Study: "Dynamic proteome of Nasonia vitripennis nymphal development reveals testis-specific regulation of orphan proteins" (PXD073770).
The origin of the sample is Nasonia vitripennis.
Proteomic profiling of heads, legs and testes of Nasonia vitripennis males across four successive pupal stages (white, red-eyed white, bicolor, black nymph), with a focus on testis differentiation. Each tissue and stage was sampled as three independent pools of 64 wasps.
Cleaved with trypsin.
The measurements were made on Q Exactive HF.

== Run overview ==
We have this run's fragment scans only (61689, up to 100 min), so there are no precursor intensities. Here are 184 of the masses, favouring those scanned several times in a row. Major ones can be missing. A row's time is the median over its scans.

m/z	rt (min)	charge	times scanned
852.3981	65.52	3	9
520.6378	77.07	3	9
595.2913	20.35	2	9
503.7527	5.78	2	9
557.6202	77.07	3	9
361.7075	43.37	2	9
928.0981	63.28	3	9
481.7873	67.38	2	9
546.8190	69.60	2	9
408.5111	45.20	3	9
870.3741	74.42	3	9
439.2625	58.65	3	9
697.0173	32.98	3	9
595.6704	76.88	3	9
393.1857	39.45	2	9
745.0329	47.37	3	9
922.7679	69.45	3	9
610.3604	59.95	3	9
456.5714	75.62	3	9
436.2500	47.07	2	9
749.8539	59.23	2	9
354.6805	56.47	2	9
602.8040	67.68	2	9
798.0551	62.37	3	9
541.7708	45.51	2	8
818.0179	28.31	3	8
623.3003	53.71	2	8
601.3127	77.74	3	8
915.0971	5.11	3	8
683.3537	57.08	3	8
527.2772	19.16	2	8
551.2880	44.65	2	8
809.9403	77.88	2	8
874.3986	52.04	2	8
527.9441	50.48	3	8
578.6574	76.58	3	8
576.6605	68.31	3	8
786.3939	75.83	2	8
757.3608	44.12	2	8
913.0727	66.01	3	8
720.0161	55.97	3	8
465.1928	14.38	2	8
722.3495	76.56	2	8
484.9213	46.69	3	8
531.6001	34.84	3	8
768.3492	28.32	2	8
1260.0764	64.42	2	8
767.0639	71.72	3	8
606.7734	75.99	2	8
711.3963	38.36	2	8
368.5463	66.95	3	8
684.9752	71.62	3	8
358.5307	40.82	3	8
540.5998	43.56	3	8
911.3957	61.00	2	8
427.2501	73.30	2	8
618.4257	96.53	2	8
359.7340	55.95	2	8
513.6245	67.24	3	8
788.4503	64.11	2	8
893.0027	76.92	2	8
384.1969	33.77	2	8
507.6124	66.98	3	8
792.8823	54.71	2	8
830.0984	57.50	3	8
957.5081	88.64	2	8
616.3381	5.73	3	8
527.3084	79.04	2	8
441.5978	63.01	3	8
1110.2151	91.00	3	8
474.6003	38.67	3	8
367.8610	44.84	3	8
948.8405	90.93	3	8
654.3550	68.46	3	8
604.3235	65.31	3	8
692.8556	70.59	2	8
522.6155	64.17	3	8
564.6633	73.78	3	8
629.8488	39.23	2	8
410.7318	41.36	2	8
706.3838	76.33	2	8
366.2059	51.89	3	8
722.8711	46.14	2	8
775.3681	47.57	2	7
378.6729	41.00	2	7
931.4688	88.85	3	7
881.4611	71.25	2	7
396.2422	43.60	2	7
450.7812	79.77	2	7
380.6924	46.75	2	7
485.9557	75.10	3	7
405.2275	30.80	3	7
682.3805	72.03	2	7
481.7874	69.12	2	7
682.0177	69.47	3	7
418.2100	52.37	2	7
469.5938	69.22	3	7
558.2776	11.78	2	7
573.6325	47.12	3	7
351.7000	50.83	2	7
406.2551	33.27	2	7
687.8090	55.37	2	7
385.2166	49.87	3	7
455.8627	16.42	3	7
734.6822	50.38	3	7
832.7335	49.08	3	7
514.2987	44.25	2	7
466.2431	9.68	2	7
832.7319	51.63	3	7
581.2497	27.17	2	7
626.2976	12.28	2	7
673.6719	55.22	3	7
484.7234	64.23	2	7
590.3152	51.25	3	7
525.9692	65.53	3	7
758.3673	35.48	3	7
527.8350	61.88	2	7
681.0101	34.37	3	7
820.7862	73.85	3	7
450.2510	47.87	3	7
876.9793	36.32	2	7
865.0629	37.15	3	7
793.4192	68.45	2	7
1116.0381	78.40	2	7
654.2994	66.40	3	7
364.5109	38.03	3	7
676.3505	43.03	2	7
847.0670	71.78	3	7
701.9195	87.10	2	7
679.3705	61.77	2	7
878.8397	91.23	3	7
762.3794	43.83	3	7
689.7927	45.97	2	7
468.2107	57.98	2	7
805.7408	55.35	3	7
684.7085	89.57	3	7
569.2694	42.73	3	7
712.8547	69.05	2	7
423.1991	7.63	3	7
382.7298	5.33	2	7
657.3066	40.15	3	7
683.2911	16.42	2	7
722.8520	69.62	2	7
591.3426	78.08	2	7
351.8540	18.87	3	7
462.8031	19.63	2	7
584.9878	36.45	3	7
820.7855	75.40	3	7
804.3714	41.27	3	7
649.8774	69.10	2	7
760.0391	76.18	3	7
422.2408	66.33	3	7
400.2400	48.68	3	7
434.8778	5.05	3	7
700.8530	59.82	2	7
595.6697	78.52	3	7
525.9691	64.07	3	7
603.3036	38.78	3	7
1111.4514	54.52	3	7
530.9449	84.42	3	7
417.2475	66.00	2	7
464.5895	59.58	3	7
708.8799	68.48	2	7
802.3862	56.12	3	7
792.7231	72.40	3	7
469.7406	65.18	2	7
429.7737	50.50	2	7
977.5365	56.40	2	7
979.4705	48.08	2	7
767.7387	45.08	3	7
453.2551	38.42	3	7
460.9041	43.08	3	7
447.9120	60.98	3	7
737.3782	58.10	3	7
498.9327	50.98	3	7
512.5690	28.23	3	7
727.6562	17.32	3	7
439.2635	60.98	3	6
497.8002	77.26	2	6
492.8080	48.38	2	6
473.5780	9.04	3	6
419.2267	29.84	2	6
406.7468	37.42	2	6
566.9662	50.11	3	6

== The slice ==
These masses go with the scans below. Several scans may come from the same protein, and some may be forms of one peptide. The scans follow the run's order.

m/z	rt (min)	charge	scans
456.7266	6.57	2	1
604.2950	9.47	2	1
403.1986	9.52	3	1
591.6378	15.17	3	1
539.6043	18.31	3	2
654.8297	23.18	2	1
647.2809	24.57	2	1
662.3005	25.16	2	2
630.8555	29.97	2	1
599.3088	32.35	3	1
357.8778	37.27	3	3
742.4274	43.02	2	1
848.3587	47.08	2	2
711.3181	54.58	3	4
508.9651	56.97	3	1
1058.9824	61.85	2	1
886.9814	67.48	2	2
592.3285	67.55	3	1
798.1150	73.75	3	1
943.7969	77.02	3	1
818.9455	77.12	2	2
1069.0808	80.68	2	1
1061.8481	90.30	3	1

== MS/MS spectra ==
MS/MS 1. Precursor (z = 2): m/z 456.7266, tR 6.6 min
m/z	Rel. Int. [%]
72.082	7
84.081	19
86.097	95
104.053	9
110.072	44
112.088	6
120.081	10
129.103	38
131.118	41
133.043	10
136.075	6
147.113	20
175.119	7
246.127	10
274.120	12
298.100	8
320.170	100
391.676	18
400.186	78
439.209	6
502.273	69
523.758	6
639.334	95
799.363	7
Interpretation: IC[+57.0215]HNVNR - high
Protein: GMP synthase (glutamine-hydrolyzing) (A0A7M7QSJ6)
Ion assignments: 320.170: y5++ | 86.097: L/I immonium | 639.334: y5+ | 400.186: y6++ | 502.273: y4+ | 110.072: H immonium | 391.676: y6-NH3++ | 274.120: b2+ | 133.043: C(cam) immonium | 246.127: a2+ | 298.100: int C[+57.0215]H | 175.119: y1+ | 799.363: y6+ | 72.082: V immonium | 112.088: R-NH3 immonium

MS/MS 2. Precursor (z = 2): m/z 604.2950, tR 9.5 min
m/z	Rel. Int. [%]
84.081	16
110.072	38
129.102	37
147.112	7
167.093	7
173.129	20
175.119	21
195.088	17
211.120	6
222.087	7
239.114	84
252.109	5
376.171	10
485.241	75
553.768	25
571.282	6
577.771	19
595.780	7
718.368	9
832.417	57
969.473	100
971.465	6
Interpretation: THHNDSELVR - very high
Protein: GMP synthase (glutamine-hydrolyzing) (A0A7M7QSJ6)
Ion assignments: 969.473: y8+ | 239.114: b2+ | 485.241: y8++ | 832.417: y7+ | 110.072: H immonium | 553.768: y9++ | 175.119: y1+ | 376.171: b3+ | 718.368: y6+ | 595.780: precursor-NH3++ | 211.120: a2+ | 252.109: int HN

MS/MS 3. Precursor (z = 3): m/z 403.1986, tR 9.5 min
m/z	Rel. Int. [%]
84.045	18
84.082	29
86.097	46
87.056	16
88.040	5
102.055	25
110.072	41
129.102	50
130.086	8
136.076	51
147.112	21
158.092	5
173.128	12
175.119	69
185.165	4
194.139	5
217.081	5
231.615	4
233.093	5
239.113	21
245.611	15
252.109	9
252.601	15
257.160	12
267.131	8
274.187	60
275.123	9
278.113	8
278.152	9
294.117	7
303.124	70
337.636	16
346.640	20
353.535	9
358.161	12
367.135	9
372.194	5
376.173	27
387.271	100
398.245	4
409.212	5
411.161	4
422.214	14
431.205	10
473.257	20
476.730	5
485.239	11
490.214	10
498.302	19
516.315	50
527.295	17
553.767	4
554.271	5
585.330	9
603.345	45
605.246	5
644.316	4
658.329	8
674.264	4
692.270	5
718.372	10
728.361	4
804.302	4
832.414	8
Same neutral mass as scan 2, at another charge and at about the same time. Recurring here: that scan's b2+, b3+, y1+, y6+, y7+, y8++ and y9++.
Interpretation: THHNDSELVR - very high
Protein: GMP synthase (glutamine-hydrolyzing) (A0A7M7QSJ6)
Ion assignments: 387.271: y3+ | 303.124: b5++ | 175.119: y1+ | 274.187: y2+ | 516.315: y4+ | 86.097: L/I immonium | 603.345: y5+ | 110.072: H immonium | 376.173: b3+ | 102.055: E immonium | 239.113: b2+ | 346.640: b6++ | 498.302: y4-H2O+ | 84.045: E-H2O immonium | 87.056: N immonium | 337.636: b6-H2O++ | 245.611: b4++ | 257.160: y2-NH3+ | 358.161: b3-H2O+ | 485.239: y8++ | 490.214: b4+ | 718.372: y6+ | 275.123: int HH | 367.135: int HND | 585.330: y5-H2O+ | 252.109: int HN | 832.414: y7+ | 294.117: b5-H2O++ | 605.246: b5+ | 194.139: y3++ | 217.081: int SE | 158.092: y1-NH3+ | 476.730: y8-NH3++ | 692.270: b6+ | 88.040: D immonium | 554.271: y9++ M+1 | 674.264: b6-H2O+ | 553.767: y9++ | 411.161: b7++

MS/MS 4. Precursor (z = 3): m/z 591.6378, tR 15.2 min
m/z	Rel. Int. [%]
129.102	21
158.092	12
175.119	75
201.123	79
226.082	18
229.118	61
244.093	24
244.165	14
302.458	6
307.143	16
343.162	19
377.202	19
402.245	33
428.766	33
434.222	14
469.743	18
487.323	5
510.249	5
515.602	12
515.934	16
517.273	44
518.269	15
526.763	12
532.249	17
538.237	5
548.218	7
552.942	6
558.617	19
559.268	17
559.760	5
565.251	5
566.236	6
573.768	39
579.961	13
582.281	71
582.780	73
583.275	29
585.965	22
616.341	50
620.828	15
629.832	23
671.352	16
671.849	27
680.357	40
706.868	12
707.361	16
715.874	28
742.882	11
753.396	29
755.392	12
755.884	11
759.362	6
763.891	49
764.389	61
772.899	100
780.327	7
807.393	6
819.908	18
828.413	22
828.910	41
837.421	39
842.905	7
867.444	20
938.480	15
Interpretation: VENATSEADRQQLRR - very high
Protein: GMP synthase (glutamine-hydrolyzing) (A0A7M7QSJ6)
Ion assignments: 772.899: y13++ | 201.123: a2+ | 175.119: y1+ | 229.118: b2+ | 764.389: y13-NH3++ | 763.891: y13-H2O++ | 828.910: y14-NH3++ | 680.357: y11++ | 837.421: y14++ | 428.766: y6++ | 715.874: y12++ | 671.849: y11-NH3++ | 629.832: y10++ | 585.965: precursor-NH3+++ | 828.413: y14-H2O++ | 558.617: y14+++ | 343.162: b3+ | 707.361: y12-NH3++ | 515.934: y13+++ M+1 | 671.352: y11-H2O++ | 620.828: y10-H2O++ | 515.602: y13+++ | 706.868: y12-H2O++ | 158.092: y1-NH3+
Probably co-isolated: ENANHVDLNR, 2+, precursor 591.29. Ions: 244.093: b2+ | 402.245: y3+ | 517.273: y4+ | 566.236: b5+ | 616.341: y5+ | 753.396: y6+ | 780.327: b7+ | 867.444: y7+ | 938.480: y8+

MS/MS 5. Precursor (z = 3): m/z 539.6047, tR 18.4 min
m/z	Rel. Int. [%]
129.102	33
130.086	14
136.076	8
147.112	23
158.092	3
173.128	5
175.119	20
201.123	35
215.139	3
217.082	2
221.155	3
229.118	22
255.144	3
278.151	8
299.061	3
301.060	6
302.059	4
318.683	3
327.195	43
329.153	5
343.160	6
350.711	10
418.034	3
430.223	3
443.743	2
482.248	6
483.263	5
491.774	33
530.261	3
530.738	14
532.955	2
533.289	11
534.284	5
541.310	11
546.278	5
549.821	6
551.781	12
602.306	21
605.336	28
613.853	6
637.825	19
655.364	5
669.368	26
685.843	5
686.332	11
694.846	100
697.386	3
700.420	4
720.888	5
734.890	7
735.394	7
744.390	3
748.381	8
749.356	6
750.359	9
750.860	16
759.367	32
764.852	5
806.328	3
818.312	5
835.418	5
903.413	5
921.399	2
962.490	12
Relative to scan 4, this peptide measures about 156.10 Da lighter. Recurring here: that scan's b2+, b3+ and y1+. Shifted by that mass, divided by the ion's charge: scan 4's y6++ to 350.711 (y5++ here), y10++ to 551.781 (y9++ here), y11++ to 602.306 (y10++ here), y12++ to 637.825 (y11++ here), y13++ to 694.846 (y12++ here).
Interpretation: VENATSEADRQQLR - very high
Protein: GMP synthase (glutamine-hydrolyzing) (A0A7M7QSJ6)
Ion assignments: 694.846: y12++ | 201.123: a2+ | 759.367: y13++ | 229.118: b2+ | 602.306: y10++ | 175.119: y1+ | 637.825: y11++ | 750.860: y13-NH3++ | 551.781: y9++ | 686.332: y12-NH3++ | 350.711: y5++ | 750.359: y13-H2O++ | 343.160: b3+ | 685.843: y12-H2O++ | 700.420: y5+ | 158.092: y1-NH3+ | 443.743: y7++ | 217.082: int SE

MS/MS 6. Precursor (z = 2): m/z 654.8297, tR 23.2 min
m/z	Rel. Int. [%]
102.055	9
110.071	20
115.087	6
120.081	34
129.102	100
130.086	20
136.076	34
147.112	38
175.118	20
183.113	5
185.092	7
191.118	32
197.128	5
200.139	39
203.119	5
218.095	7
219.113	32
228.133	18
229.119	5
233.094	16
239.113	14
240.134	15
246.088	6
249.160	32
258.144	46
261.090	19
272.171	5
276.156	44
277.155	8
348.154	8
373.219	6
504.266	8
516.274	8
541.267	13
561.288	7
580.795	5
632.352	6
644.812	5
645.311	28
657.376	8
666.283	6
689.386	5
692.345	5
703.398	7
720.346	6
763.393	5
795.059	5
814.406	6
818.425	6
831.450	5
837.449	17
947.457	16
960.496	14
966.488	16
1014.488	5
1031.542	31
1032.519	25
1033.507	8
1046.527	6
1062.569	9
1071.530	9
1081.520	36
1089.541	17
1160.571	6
Interpretation: FAEEQAKLDEK isolated at M+1 - very high
Protein: RNA helicase (A0A7M7QBS9)
Ion assignments: 129.102: y1-H2O+ | 258.144: y2-H2O+ | 276.156: y2+ | 147.112: y1+ | 120.081: F immonium | 191.118: a2+ | 219.113: b2+ | 645.311: precursor-H2O++ | 130.086: y1-NH3+ | 1089.541: y9+ | 960.496: y8+ | 102.055: E immonium | 1071.530: y9-H2O+ | 504.266: y4+ | 348.154: b3+ | 703.398: y6+ | 1160.571: y10+ | 632.352: y5+ | 1014.488: b9-H2O+ | 831.450: y7+ | 580.795: y10++

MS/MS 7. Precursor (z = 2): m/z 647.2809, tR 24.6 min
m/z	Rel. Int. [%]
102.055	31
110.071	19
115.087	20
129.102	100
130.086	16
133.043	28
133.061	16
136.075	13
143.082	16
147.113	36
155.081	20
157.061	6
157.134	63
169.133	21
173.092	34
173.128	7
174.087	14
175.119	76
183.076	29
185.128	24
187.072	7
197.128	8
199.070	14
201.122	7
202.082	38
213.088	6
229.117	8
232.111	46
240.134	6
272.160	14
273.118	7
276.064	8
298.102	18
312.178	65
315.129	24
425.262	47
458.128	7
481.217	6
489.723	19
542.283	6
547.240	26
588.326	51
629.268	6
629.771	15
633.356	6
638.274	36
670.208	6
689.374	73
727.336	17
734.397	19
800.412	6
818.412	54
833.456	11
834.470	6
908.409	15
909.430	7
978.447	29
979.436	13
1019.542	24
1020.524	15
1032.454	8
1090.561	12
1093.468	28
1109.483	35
Interpretation: EADC[+57.0215]ETYLHR - very high
Protein: RNA helicase (A0A7M7QBS9)
Ion assignments: 175.119: y1+ | 689.374: y5+ | 312.178: y2+ | 818.412: y6+ | 588.326: y4+ | 425.262: y3+ | 638.274: precursor-H2O++ | 173.092: a2+ | 102.055: a1+ | 978.447: y7+ | 183.076: b2-H2O+ | 1093.468: y8+ | 133.043: C(cam) immonium | 547.240: y8++ | 489.723: y7++ | 110.071: H immonium | 298.102: b3-H2O+ | 136.075: Y immonium | 276.064: int DC[+57.0215] | 458.128: b4-H2O+ | 187.072: int AD | 800.412: y6-H2O+ | 481.217: y7-NH3++

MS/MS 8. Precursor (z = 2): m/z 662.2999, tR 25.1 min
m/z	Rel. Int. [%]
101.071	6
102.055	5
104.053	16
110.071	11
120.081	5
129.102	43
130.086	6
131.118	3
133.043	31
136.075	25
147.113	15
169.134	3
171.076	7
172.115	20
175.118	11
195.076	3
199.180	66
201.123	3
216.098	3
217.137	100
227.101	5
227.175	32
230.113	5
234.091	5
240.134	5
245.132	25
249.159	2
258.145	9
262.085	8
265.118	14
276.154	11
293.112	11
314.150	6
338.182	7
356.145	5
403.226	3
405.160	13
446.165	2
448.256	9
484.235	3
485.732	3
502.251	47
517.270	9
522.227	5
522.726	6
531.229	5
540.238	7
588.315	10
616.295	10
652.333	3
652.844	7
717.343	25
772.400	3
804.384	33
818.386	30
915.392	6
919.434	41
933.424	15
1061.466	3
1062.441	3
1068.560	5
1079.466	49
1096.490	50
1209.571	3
Interpretation: MLC[+57.0215]TTTNPEEK - very high
Protein: GMP synthase (glutamine-hydrolyzing) (A0A7M7QSJ6)
Ion assignments: 217.137: a2+ | 1079.466: y9+ | 502.251: y4+ | 129.102: y1-H2O+ | 919.434: y8+ | 133.043: C(cam) immonium | 818.386: y7+ | 245.132: b2+ | 717.343: y6+ | 104.053: M immonium | 147.113: y1+ | 405.160: b3+ | 276.154: y2+ | 616.295: y5+ | 258.145: y2-H2O+ | 262.085: int C[+57.0215]T | 540.238: y9++ | 130.086: y1-NH3+ | 356.145: int PEE | 234.091: int C[+57.0215]T-CO | 227.101: int PE | 102.055: E immonium | 531.229: y9-H2O++ | 484.235: y4-H2O+ | 1061.466: y9-H2O+ | 1062.441: y9-NH3+ | 216.098: int TN

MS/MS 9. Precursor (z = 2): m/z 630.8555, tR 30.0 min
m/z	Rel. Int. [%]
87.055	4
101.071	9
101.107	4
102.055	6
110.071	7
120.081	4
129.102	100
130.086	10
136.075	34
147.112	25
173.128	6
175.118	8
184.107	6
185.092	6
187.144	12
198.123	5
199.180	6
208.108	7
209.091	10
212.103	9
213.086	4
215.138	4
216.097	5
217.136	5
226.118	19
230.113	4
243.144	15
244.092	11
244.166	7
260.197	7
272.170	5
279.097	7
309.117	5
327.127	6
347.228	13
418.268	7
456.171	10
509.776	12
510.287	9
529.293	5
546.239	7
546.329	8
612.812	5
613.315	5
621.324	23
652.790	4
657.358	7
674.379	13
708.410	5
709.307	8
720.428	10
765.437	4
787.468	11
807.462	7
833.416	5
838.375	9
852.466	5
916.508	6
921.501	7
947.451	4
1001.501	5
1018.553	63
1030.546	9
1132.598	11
Interpretation: KNPNSPLYSIK - high
Protein: RNA helicase (A0A7M7QBS9)
Ion assignments: 129.102: y1-H2O+ | 1018.553: y9+ | 136.075: Y immonium | 147.112: y1+ | 226.118: b2-NH3+ | 243.144: b2+ | 347.228: y3+ | 509.776: y9++ | 1132.598: y10+ | 720.428: y6+ | 130.086: y1-NH3+ | 510.287: y4+ | 260.197: y2+ | 807.462: y7+ | 921.501: y8+ | 1001.501: b9+ | 87.055: N immonium | 101.107: a1+
Probably co-isolated: QTNELQQASLK, 2+, precursor 630.33. Ions: 230.113: b2+ | 418.268: y4+ | 674.379: y6+ | 787.468: y7+ | 916.508: y8+ | 1030.546: y9+

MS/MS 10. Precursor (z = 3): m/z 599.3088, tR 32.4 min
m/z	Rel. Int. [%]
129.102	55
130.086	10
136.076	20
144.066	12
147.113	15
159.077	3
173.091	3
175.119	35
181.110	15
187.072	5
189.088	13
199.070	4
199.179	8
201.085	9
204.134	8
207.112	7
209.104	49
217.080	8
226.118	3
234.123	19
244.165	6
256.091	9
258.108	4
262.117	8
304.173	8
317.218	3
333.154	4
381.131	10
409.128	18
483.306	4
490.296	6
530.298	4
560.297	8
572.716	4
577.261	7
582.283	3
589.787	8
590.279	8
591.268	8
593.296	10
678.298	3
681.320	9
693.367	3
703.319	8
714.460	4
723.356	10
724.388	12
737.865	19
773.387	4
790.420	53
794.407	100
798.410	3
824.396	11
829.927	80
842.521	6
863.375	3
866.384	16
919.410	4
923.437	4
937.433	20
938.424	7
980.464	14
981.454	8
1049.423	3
Interpretation: HALLNRVENATSEADR - very high
Protein: GMP synthase (glutamine-hydrolyzing) (A0A7M7QSJ6)
Ion assignments: 794.407: y14++ | 829.927: y15++ | 209.104: b2+ | 175.119: y1+ | 737.865: y13++ | 181.110: a2+ | 593.296: precursor-H2O+++ | 681.320: y12++ | 304.173: b3-H2O+ | 577.261: y5+ | 483.306: int LNRV | 863.375: y8+ | 678.298: y6+

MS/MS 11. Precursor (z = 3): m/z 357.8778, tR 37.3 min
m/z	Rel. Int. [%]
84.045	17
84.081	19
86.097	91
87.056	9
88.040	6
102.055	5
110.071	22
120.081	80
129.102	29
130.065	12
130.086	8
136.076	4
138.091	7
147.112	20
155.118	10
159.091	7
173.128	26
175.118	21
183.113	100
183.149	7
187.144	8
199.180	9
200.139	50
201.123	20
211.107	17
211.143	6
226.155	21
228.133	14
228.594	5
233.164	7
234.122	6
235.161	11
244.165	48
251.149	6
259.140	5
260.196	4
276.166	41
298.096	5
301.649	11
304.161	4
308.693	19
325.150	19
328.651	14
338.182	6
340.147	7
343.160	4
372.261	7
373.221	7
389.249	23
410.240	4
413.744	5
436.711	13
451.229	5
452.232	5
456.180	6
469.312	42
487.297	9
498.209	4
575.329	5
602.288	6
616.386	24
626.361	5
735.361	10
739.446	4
Interpretation: EVNIFPKPK - very high
Protein: GMP synthase (glutamine-hydrolyzing) (A0A7M7QSJ6)
Ion assignments: 86.097: L/I immonium | 120.081: F immonium | 200.139: int NI-CO | 244.165: y2+ | 469.312: y4+ | 129.102: y1-H2O+ | 616.386: y5+ | 226.155: y2-H2O+ | 201.123: a2+ | 147.112: y1+ | 308.693: y5++ | 325.150: b3-H2O+ | 84.081: K-NH3 immonium | 211.107: b2-H2O+ | 84.045: E-H2O immonium | 228.133: int NI | 235.161: y4++ | 87.056: N immonium | 130.086: y1-NH3+ | 373.221: int FPK | 372.261: y3+ | 102.055: a1+ | 413.744: y7-NH3++ | 343.160: b3+
Probably co-isolated: SLHC[+57.0215]WLTR, 3+, precursor 358.18. Ions: 175.118: y1+ | 276.166: y2+ | 338.182: b3+ | 389.249: y3+ | 498.209: b4+ | 575.329: y4+ | 735.361: y5+

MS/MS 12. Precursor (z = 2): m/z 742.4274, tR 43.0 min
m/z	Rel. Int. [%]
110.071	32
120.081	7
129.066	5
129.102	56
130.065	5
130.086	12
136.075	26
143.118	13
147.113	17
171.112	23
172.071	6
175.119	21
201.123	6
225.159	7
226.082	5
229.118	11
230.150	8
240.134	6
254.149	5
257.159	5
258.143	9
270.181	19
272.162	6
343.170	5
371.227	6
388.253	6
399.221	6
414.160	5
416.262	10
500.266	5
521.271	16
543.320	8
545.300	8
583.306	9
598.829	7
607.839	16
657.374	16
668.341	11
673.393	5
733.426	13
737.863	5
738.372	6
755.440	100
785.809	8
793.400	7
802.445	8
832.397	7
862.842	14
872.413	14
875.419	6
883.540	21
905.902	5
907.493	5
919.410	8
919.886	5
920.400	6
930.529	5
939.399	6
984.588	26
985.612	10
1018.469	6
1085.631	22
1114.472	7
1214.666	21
Interpretation: GLVETTKPLEIQR - very high
Protein: RNA helicase (A0A7M7QBS9)
Ion assignments: 755.440: y6+ | 984.588: y8+ | 171.112: b2+ | 1085.631: y9+ | 1214.666: y10+ | 883.540: y7+ | 175.119: y1+ | 270.181: b3+ | 607.839: y10++ | 657.374: y11++ | 733.426: precursor-H2O++ | 143.118: a2+ | 229.118: int VE | 416.262: y3+ | 583.306: b6-H2O+ | 545.300: y4+ | 543.320: y9++ | 230.150: int TK | 598.829: y10-H2O++ | 399.221: b4+ | 201.123: int VE-CO | 371.227: a4+ | 500.266: b5+

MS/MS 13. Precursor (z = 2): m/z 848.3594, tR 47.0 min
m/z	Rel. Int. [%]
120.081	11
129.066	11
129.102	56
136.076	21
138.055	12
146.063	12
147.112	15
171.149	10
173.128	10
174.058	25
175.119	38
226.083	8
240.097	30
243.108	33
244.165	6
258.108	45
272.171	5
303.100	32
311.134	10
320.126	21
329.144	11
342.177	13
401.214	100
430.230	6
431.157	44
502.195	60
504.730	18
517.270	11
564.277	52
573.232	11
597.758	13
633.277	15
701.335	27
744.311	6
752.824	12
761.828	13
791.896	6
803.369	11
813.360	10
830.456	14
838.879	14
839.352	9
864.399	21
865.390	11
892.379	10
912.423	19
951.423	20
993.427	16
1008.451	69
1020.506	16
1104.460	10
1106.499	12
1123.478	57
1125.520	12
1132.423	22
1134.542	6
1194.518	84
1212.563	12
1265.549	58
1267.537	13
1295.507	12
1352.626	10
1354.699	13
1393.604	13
Interpretation: [+42.0106]-MEQAADGSYHYPER - very high
Protein: GMP synthase (glutamine-hydrolyzing) (A0A7M7QSJ6)
Ion assignments: 401.214: y3+ | 1194.518: y10+ | 1008.451: y8+ | 502.195: b4+ | 1265.549: y11+ | 1123.478: y9+ | 564.277: y4+ | 258.108: int EQ | 431.157: b3+ | 175.119: y1+ | 303.100: b2+ | 240.097: int EQ-H2O | 701.335: y5+ | 174.058: b1+ | 1132.423: b10+ | 864.399: y6+ | 136.076: Y immonium | 951.423: y7+ | 504.730: y8++ | 633.277: y11++ | 597.758: y10++ | 1393.604: y12+ | 761.828: y13++ | 1295.507: b11+ | 752.824: y13-H2O++ | 146.063: a1+ | 329.144: int EQA | 573.232: b5+ | 311.134: int EQA-H2O | 839.352: precursor-H2O++

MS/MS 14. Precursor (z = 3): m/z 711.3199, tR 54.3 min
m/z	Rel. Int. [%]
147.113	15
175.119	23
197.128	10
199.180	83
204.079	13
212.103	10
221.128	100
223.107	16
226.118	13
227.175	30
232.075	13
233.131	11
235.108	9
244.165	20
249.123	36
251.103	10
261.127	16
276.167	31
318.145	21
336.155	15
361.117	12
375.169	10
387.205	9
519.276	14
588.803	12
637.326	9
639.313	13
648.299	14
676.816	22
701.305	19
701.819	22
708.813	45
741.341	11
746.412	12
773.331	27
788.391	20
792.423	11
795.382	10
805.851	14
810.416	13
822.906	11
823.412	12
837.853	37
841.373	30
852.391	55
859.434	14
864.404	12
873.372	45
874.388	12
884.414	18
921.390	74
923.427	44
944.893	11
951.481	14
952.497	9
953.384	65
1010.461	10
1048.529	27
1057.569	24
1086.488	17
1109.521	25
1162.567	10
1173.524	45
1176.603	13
Interpretation: IIC[+57.0215]AEEPFM[+15.9949]DRDFSETR - very high
Protein: GMP synthase (glutamine-hydrolyzing) (A0A7M7QSJ6)
Ion assignments: 199.180: a2+ | 921.390: y15-CH4SO++ | 953.384: y15++ | 708.813: y11++ | 873.372: y14++ | 837.853: y13++ | 276.167: y2+ | 841.373: y14-CH4SO++ | 227.175: b2+ | 773.331: y12++ | 175.119: y1+ | 676.816: y11-CH4SO++ | 805.851: y13-CH4SO++ | 639.313: y5+ | 361.117: int C[+57.0215]AE | 387.205: b3+
Probably co-isolated: TFSYAGFEM[+15.9949]QPK, 2+, precursor 711.32. Ions: 147.113: y1+ | 244.165: y2+ | 249.123: b2+ | 336.155: b3+ | 648.299: y5+ | 852.391: y7+ | 923.427: y8+ | 1086.488: y9+ | 1173.524: y10+

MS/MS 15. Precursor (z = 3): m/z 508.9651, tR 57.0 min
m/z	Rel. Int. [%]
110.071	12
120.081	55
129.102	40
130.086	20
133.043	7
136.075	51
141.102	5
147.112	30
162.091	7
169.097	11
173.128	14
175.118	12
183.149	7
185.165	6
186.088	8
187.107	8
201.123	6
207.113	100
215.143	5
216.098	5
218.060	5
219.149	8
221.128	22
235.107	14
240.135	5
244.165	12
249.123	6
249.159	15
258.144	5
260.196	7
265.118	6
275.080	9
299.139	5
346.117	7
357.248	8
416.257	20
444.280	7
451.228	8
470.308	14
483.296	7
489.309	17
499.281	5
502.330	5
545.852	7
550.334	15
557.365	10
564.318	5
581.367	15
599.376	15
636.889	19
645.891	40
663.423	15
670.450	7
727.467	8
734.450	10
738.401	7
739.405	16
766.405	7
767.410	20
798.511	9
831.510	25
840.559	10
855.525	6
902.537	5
Interpretation: SFEALHLKPELLK - very high
Protein: RNA helicase (A0A7M7QBS9)
Ion assignments: 207.113: a2+ | 120.081: F immonium | 645.891: y11++ | 129.102: y1-H2O+ | 147.112: y1+ | 130.086: y1-NH3+ | 636.889: y11-H2O++ | 489.309: y8++ | 599.376: y5+ | 581.367: y10++ | 235.107: b2+ | 110.071: H immonium | 840.559: y7+ | 727.467: y6+ | 451.228: int EALH | 260.196: y2+ | 545.852: y9++

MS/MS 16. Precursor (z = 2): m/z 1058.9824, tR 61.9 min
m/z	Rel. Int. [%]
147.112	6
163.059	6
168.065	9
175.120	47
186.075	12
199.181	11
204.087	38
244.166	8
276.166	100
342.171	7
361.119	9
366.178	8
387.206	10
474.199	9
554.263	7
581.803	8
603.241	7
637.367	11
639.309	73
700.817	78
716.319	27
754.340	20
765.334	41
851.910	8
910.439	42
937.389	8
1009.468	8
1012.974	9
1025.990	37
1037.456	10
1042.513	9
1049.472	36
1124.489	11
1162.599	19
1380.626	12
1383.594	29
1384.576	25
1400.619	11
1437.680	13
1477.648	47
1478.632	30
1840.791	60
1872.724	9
Interpretation: IIC[+57.0215]AEEPFMDRDFSETR isolated at M+1 - very high
Protein: GMP synthase (glutamine-hydrolyzing) (A0A7M7QSJ6)
Ion assignments: 276.166: y2+ | 700.817: y11++ | 639.309: y5+ | 1840.791: b15+ | 175.120: y1+ | 1477.648: b12+ | 910.439: y7+ | 765.334: y12++ | 1049.472: precursor-H2O++ | 1383.594: y11-NH3+ | 754.340: y6+ | 1400.619: y11+ | 199.181: a2+ | 387.206: b3+ | 474.199: int IC[+57.0215]AE | 361.119: int C[+57.0215]AE

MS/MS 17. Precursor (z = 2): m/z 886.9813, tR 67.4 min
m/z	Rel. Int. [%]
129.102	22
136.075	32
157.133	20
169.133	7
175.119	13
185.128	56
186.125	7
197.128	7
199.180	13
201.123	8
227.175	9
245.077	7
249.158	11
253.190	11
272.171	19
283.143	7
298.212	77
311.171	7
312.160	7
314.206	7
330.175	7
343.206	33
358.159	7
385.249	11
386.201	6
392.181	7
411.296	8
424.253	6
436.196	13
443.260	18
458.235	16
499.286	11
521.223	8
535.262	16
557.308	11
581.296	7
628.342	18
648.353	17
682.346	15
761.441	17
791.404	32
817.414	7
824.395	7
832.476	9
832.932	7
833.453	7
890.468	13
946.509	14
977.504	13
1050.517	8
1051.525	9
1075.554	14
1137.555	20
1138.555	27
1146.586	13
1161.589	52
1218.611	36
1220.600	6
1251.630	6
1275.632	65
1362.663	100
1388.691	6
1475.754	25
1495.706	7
Interpretation: AIIISGGPSSVYAVDAPR - very high
Protein: GMP synthase (glutamine-hydrolyzing) (A0A7M7QSJ6)
Ion assignments: 1362.663: y14+ | 298.212: b3+ | 1275.632: y13+ | 185.128: b2+ | 1161.589: y11+ | 1218.611: y12+ | 343.206: y3+ | 791.404: y7+ | 136.075: Y immonium | 1475.754: y15+ | 157.133: a2+ | 272.171: y2+ | 628.342: y6+ | 458.235: y4+ | 199.180: int II-CO | 175.119: y1+ | 890.468: y8+ | 977.504: y9+ | 557.308: y5+ | 227.175: int II | 411.296: b4+ | 201.123: int IS | 314.206: int IIS | 581.296: y11++
Probably co-isolated: GSGKIPAFNM[+15.9949]SYNQAENALLVC[+57.0215]TR, 3+, precursor 886.44. Ions: 330.175: b4+ | 436.196: y3+ | 443.260: b5+ | 535.262: y4+ | 648.353: y5+ | 832.476: y7+ | 946.509: y8+ | 1075.554: y9+ | 1146.586: y10+ | 1388.691: y12+

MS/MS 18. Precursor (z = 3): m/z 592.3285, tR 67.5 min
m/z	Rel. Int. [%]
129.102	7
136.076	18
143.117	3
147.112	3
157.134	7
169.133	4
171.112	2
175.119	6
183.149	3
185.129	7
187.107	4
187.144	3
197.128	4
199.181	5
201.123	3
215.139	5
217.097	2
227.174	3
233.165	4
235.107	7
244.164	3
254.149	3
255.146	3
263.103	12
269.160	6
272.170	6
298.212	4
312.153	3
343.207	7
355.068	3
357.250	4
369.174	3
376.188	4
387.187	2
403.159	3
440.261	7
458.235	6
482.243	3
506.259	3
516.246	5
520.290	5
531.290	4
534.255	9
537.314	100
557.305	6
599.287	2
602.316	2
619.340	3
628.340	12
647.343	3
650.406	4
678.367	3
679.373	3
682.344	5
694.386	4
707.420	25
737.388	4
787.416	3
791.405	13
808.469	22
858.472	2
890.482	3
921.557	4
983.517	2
Interpretation: AIIISGGPSSVYAVDAPR isolated at M+2 - very high
Protein: GMP synthase (glutamine-hydrolyzing) (A0A7M7QSJ6)
Ion assignments: 136.076: Y immonium | 791.405: y7+ | 628.340: y6+ | 534.255: int PSSVY | 343.207: y3+ | 185.129: b2+ | 157.134: a2+ | 557.305: y5+ | 458.235: y4+ | 272.170: y2+ | 175.119: y1+ | 298.212: b3+ | 890.482: y8+ | 255.146: y2-NH3+

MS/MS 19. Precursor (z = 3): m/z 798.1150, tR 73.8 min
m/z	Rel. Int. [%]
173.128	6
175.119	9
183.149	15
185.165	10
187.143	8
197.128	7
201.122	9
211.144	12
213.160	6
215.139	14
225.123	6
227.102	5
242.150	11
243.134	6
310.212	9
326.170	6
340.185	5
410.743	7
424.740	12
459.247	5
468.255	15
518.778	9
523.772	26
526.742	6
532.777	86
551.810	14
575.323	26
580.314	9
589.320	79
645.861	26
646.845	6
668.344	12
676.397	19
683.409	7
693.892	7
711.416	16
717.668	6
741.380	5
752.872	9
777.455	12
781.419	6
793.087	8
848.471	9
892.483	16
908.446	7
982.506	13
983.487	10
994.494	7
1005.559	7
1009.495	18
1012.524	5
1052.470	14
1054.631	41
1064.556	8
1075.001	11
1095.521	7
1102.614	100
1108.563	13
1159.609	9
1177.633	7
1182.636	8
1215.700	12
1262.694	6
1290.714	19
Interpretation: VRELNVHSEILPLDTPAFTLK - very high
Protein: GMP synthase (glutamine-hydrolyzing) (A0A7M7QSJ6)
Ion assignments: 1102.614: y10+ | 532.777: b9++ | 589.320: b10++ | 523.772: b9-H2O++ | 645.861: b11++ | 1290.714: b11+ | 676.397: y6+ | 711.416: b6+ | 892.483: y8+ | 183.149: int LP-CO | 468.255: b8++ | 551.810: y10++ | 215.139: int TL | 777.455: y7+ | 211.144: int LP | 424.740: b7++ | 1215.700: y11+ | 848.471: b7+ | 1159.609: b10-H2O+ | 580.314: b10-H2O++ | 1064.556: b9+ | 187.143: int TL-CO | 197.128: int TL-H2O | 1005.559: y9+ | 1177.633: b10+ | 225.123: int EL-H2O | 243.134: int EL | 326.170: int PLD | 459.247: b8-H2O++

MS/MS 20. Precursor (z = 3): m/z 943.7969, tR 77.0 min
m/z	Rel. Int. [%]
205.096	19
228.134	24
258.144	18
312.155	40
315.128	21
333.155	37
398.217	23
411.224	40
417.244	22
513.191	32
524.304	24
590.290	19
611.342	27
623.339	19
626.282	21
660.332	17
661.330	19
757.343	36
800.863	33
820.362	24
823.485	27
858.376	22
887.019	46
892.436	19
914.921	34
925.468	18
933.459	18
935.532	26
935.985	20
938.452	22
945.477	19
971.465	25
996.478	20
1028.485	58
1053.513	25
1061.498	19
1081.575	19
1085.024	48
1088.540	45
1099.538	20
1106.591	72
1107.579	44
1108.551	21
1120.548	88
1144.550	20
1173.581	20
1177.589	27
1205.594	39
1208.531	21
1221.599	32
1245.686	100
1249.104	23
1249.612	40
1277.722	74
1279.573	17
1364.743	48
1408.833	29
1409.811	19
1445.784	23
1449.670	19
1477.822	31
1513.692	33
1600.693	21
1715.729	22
Interpretation: FGQSGIAINLIDSPHAM[+15.9949]QLC[+57.0215]QDIER - very high
Protein: RNA helicase (A0A7M7QBS9)
Ion assignments: 1120.548: y19++ | 1028.485: y17++ | 1085.024: y18++ | 1088.540: y19-CH4SO++ | 1249.612: y22++ M+1 | 1205.594: y21++ | 333.155: b3+ | 757.343: y12++ | 914.921: y15++ | 800.863: y13++ | 1513.692: y12+ | 971.465: y16++ | 820.362: y6+ | 1249.104: y22++ | 858.376: y14++ | 417.244: y3+ | 1715.729: y14+ | 1600.693: y13+ | 1208.531: y9+ | 996.478: y17-CH4SO++ | 661.330: b7+ | 205.096: b2+ | 590.290: b6+ | 1061.498: y8+ | 258.144: int SGI | 933.459: y7+ | 1279.573: y10+ | 660.332: y5+

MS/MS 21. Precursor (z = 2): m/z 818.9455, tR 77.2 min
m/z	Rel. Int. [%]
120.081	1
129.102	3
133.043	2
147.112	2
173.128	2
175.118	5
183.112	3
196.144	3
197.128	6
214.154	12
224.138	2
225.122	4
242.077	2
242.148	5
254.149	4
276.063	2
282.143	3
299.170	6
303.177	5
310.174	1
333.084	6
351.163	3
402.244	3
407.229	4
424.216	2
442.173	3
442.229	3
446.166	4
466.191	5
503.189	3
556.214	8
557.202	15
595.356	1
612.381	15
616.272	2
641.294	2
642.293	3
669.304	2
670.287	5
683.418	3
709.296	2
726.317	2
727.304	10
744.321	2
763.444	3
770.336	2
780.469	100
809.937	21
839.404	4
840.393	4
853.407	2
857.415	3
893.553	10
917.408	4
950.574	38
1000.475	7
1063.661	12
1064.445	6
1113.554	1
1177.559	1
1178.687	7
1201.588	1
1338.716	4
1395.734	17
Interpretation: QLGC[+57.0215]DLGLPAPLVQR - very high
Protein: GMP synthase (glutamine-hydrolyzing) (A0A7M7QSJ6)
Ion assignments: 780.469: y7+ | 950.574: y9+ | 809.937: precursor-H2O++ | 1395.734: y13+ | 612.381: y5+ | 557.202: b5-NH3+ | 214.154: a2+ | 1063.661: y10+ | 727.304: b7-NH3+ | 893.553: y8+ | 556.214: b5-H2O+ | 1178.687: y11+ | 299.170: b3+ | 333.084: int GC[+57.0215]D | 242.148: b2+ | 670.287: b6-NH3+ | 303.177: y2+ | 175.118: y1+ | 839.404: b8-H2O+ | 1338.716: y12+ | 840.393: b8-NH3+ | 225.122: b2-NH3+ | 446.166: int LGC[+57.0215]D | 402.244: y3+ | 763.444: y7-NH3+ | 683.418: y6+ | 282.143: b3-NH3+ | 857.415: b8+ | 442.173: b4-NH3+ | 224.138: b2-H2O+ | 133.043: C(cam) immonium | 276.063: int C[+57.0215]D | 726.317: b7-H2O+ | 669.304: b6-H2O+ | 595.356: y5-NH3+

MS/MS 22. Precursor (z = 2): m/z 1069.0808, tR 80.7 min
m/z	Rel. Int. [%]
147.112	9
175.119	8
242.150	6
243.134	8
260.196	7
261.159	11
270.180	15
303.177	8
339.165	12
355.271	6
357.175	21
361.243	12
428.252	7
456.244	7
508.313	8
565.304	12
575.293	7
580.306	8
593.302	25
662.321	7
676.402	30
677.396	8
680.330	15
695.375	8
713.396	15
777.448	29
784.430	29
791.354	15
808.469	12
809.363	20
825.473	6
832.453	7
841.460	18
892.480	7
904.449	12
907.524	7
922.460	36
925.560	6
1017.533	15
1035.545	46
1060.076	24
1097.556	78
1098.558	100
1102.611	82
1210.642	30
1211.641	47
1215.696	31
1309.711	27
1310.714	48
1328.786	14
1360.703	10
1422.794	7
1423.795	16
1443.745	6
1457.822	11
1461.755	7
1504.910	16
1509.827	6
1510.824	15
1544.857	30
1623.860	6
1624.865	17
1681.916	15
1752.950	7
Relative to scan 19, the neutral mass is about 255.18 Da lighter. Shared peaks include scan 19's y6+, y7+, y8+, y10+ and y11+. Moved by the same mass: that scan's b6+ to 456.244 (b4+ here), b7+ to 593.302 (b5+ here), b10+ to 922.460 (b8+ here), b11+ to 1035.545 (b9+ here).
Interpretation: ELNVHSEILPLDTPAFTLK - very high
Protein: GMP synthase (glutamine-hydrolyzing) (A0A7M7QSJ6)
Ion assignments: 1102.611: y10+ | 1035.545: b9+ | 922.460: b8+ | 1215.696: y11+ | 676.402: y6+ | 1544.857: y14+ | 777.448: y7+ | 593.302: b5+ | 1060.076: precursor-H2O++ | 357.175: b3+ | 841.460: y15++ | 680.330: b6+ | 1681.916: y15+ | 1017.533: b9-H2O+ | 1328.786: y12+ | 904.449: b8-H2O+ | 339.165: b3-H2O+ | 361.243: y3+ | 565.304: a5+ | 1457.822: y13+ | 1360.703: b12+ | 147.112: y1+ | 508.313: y4+ | 243.134: b2+ | 456.244: b4+ | 1461.755: b13+ | 260.196: y2+ | 892.480: y8+ | 428.252: a4+ | 662.321: b6-H2O+ | 832.453: y15-H2O++ | 575.293: b5-H2O+ | 1443.745: b13-H2O+
Probably co-isolated: VGLIQNSIVLPTDAPIAEQR, 2+, precursor 1067.60. Ions: 175.119: y1+ | 270.180: b3+ | 303.177: y2+ | 713.396: y6+ | 784.430: y7+ | 1097.556: y10+ | 1210.642: y11+ | 1309.711: y12+ | 1422.794: y13+ | 1509.827: y14+ | 1623.860: y15+

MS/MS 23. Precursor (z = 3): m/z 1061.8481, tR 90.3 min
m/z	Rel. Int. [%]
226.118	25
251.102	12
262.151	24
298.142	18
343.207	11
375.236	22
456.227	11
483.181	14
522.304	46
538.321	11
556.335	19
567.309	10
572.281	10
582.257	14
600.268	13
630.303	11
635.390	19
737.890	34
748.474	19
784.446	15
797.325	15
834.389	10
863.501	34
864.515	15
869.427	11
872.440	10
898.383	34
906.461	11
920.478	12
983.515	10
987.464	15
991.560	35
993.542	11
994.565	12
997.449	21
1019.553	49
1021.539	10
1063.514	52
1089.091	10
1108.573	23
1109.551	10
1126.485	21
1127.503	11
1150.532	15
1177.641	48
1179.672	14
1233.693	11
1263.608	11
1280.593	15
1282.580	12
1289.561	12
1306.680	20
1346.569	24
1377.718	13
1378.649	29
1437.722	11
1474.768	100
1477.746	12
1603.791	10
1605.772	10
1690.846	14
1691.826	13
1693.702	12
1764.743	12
Interpretation: SYSYVVGLSSDTSFSEPAEWQDLLFLSR - very high
Protein: GMP synthase (glutamine-hydrolyzing) (A0A7M7QSJ6)
Ion assignments: 1474.768: y12+ | 1177.641: y9+ | 522.304: y4+ | 991.560: y8+ | 863.501: y7+ | 737.890: y12++ | 262.151: y2+ | 375.236: y3+ | 1306.680: y10+ | 748.474: y6+ | 635.390: y5+ | 298.142: int EPA | 582.257: b5-H2O+ | 1690.846: y14+ | 600.268: b5+ | 1377.718: y11+ | 251.102: b2+

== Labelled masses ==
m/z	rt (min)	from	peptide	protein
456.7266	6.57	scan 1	IC[+57.0215]HNVNR	GMP synthase (glutamine-hydrolyzing) (A0A7M7QSJ6)
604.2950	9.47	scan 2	THHNDSELVR	GMP synthase (glutamine-hydrolyzing) (A0A7M7QSJ6)
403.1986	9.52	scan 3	THHNDSELVR	GMP synthase (glutamine-hydrolyzing) (A0A7M7QSJ6)
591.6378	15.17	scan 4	VENATSEADRQQLRR	GMP synthase (glutamine-hydrolyzing) (A0A7M7QSJ6)
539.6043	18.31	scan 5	VENATSEADRQQLR	GMP synthase (glutamine-hydrolyzing) (A0A7M7QSJ6)
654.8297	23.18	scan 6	FAEEQAKLDEK isolated at M+1	RNA helicase (A0A7M7QBS9)
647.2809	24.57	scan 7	EADC[+57.0215]ETYLHR	RNA helicase (A0A7M7QBS9)
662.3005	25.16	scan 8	MLC[+57.0215]TTTNPEEK	GMP synthase (glutamine-hydrolyzing) (A0A7M7QSJ6)
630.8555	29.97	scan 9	KNPNSPLYSIK	RNA helicase (A0A7M7QBS9)
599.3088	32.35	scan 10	HALLNRVENATSEADR	GMP synthase (glutamine-hydrolyzing) (A0A7M7QSJ6)
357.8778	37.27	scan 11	EVNIFPKPK	GMP synthase (glutamine-hydrolyzing) (A0A7M7QSJ6)
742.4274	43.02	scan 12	GLVETTKPLEIQR	RNA helicase (A0A7M7QBS9)
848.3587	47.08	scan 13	[+42.0106]-MEQAADGSYHYPER	GMP synthase (glutamine-hydrolyzing) (A0A7M7QSJ6)
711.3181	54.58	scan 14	IIC[+57.0215]AEEPFM[+15.9949]DRDFSETR	GMP synthase (glutamine-hydrolyzing) (A0A7M7QSJ6)
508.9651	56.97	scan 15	SFEALHLKPELLK	RNA helicase (A0A7M7QBS9)
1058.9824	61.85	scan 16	IIC[+57.0215]AEEPFMDRDFSETR isolated at M+1	GMP synthase (glutamine-hydrolyzing) (A0A7M7QSJ6)
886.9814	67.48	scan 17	AIIISGGPSSVYAVDAPR	GMP synthase (glutamine-hydrolyzing) (A0A7M7QSJ6)
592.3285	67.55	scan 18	AIIISGGPSSVYAVDAPR isolated at M+2	GMP synthase (glutamine-hydrolyzing) (A0A7M7QSJ6)
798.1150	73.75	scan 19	VRELNVHSEILPLDTPAFTLK	GMP synthase (glutamine-hydrolyzing) (A0A7M7QSJ6)
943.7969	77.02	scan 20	FGQSGIAINLIDSPHAM[+15.9949]QLC[+57.0215]QDIER	RNA helicase (A0A7M7QBS9)
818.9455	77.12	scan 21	QLGC[+57.0215]DLGLPAPLVQR	GMP synthase (glutamine-hydrolyzing) (A0A7M7QSJ6)
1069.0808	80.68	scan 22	ELNVHSEILPLDTPAFTLK	GMP synthase (glutamine-hydrolyzing) (A0A7M7QSJ6)
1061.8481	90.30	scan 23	SYSYVVGLSSDTSFSEPAEWQDLLFLSR	GMP synthase (glutamine-hydrolyzing) (A0A7M7QSJ6)

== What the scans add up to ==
- Scans 1, 2, 3, 4, 5, 8, 10, 11, 13, 14, 16, 17, 18, 19, 21, 22 and 23: 14 peptides of GMP synthase (glutamine-hydrolyzing) (A0A7M7QSJ6). These scans cover residues 1-14, 49-69, 75-92, 351-359, 363-373, 427-436, 458-472, 484-500, 517-537, 562-589 and 594-600 of its 734 residues.
- Scans 6, 7, 9, 12, 15 and 20: 6 peptides of RNA helicase (A0A7M7QBS9). These scans cover residues 11-21, 66-102, 414-423 and 430-454 of its 476 residues.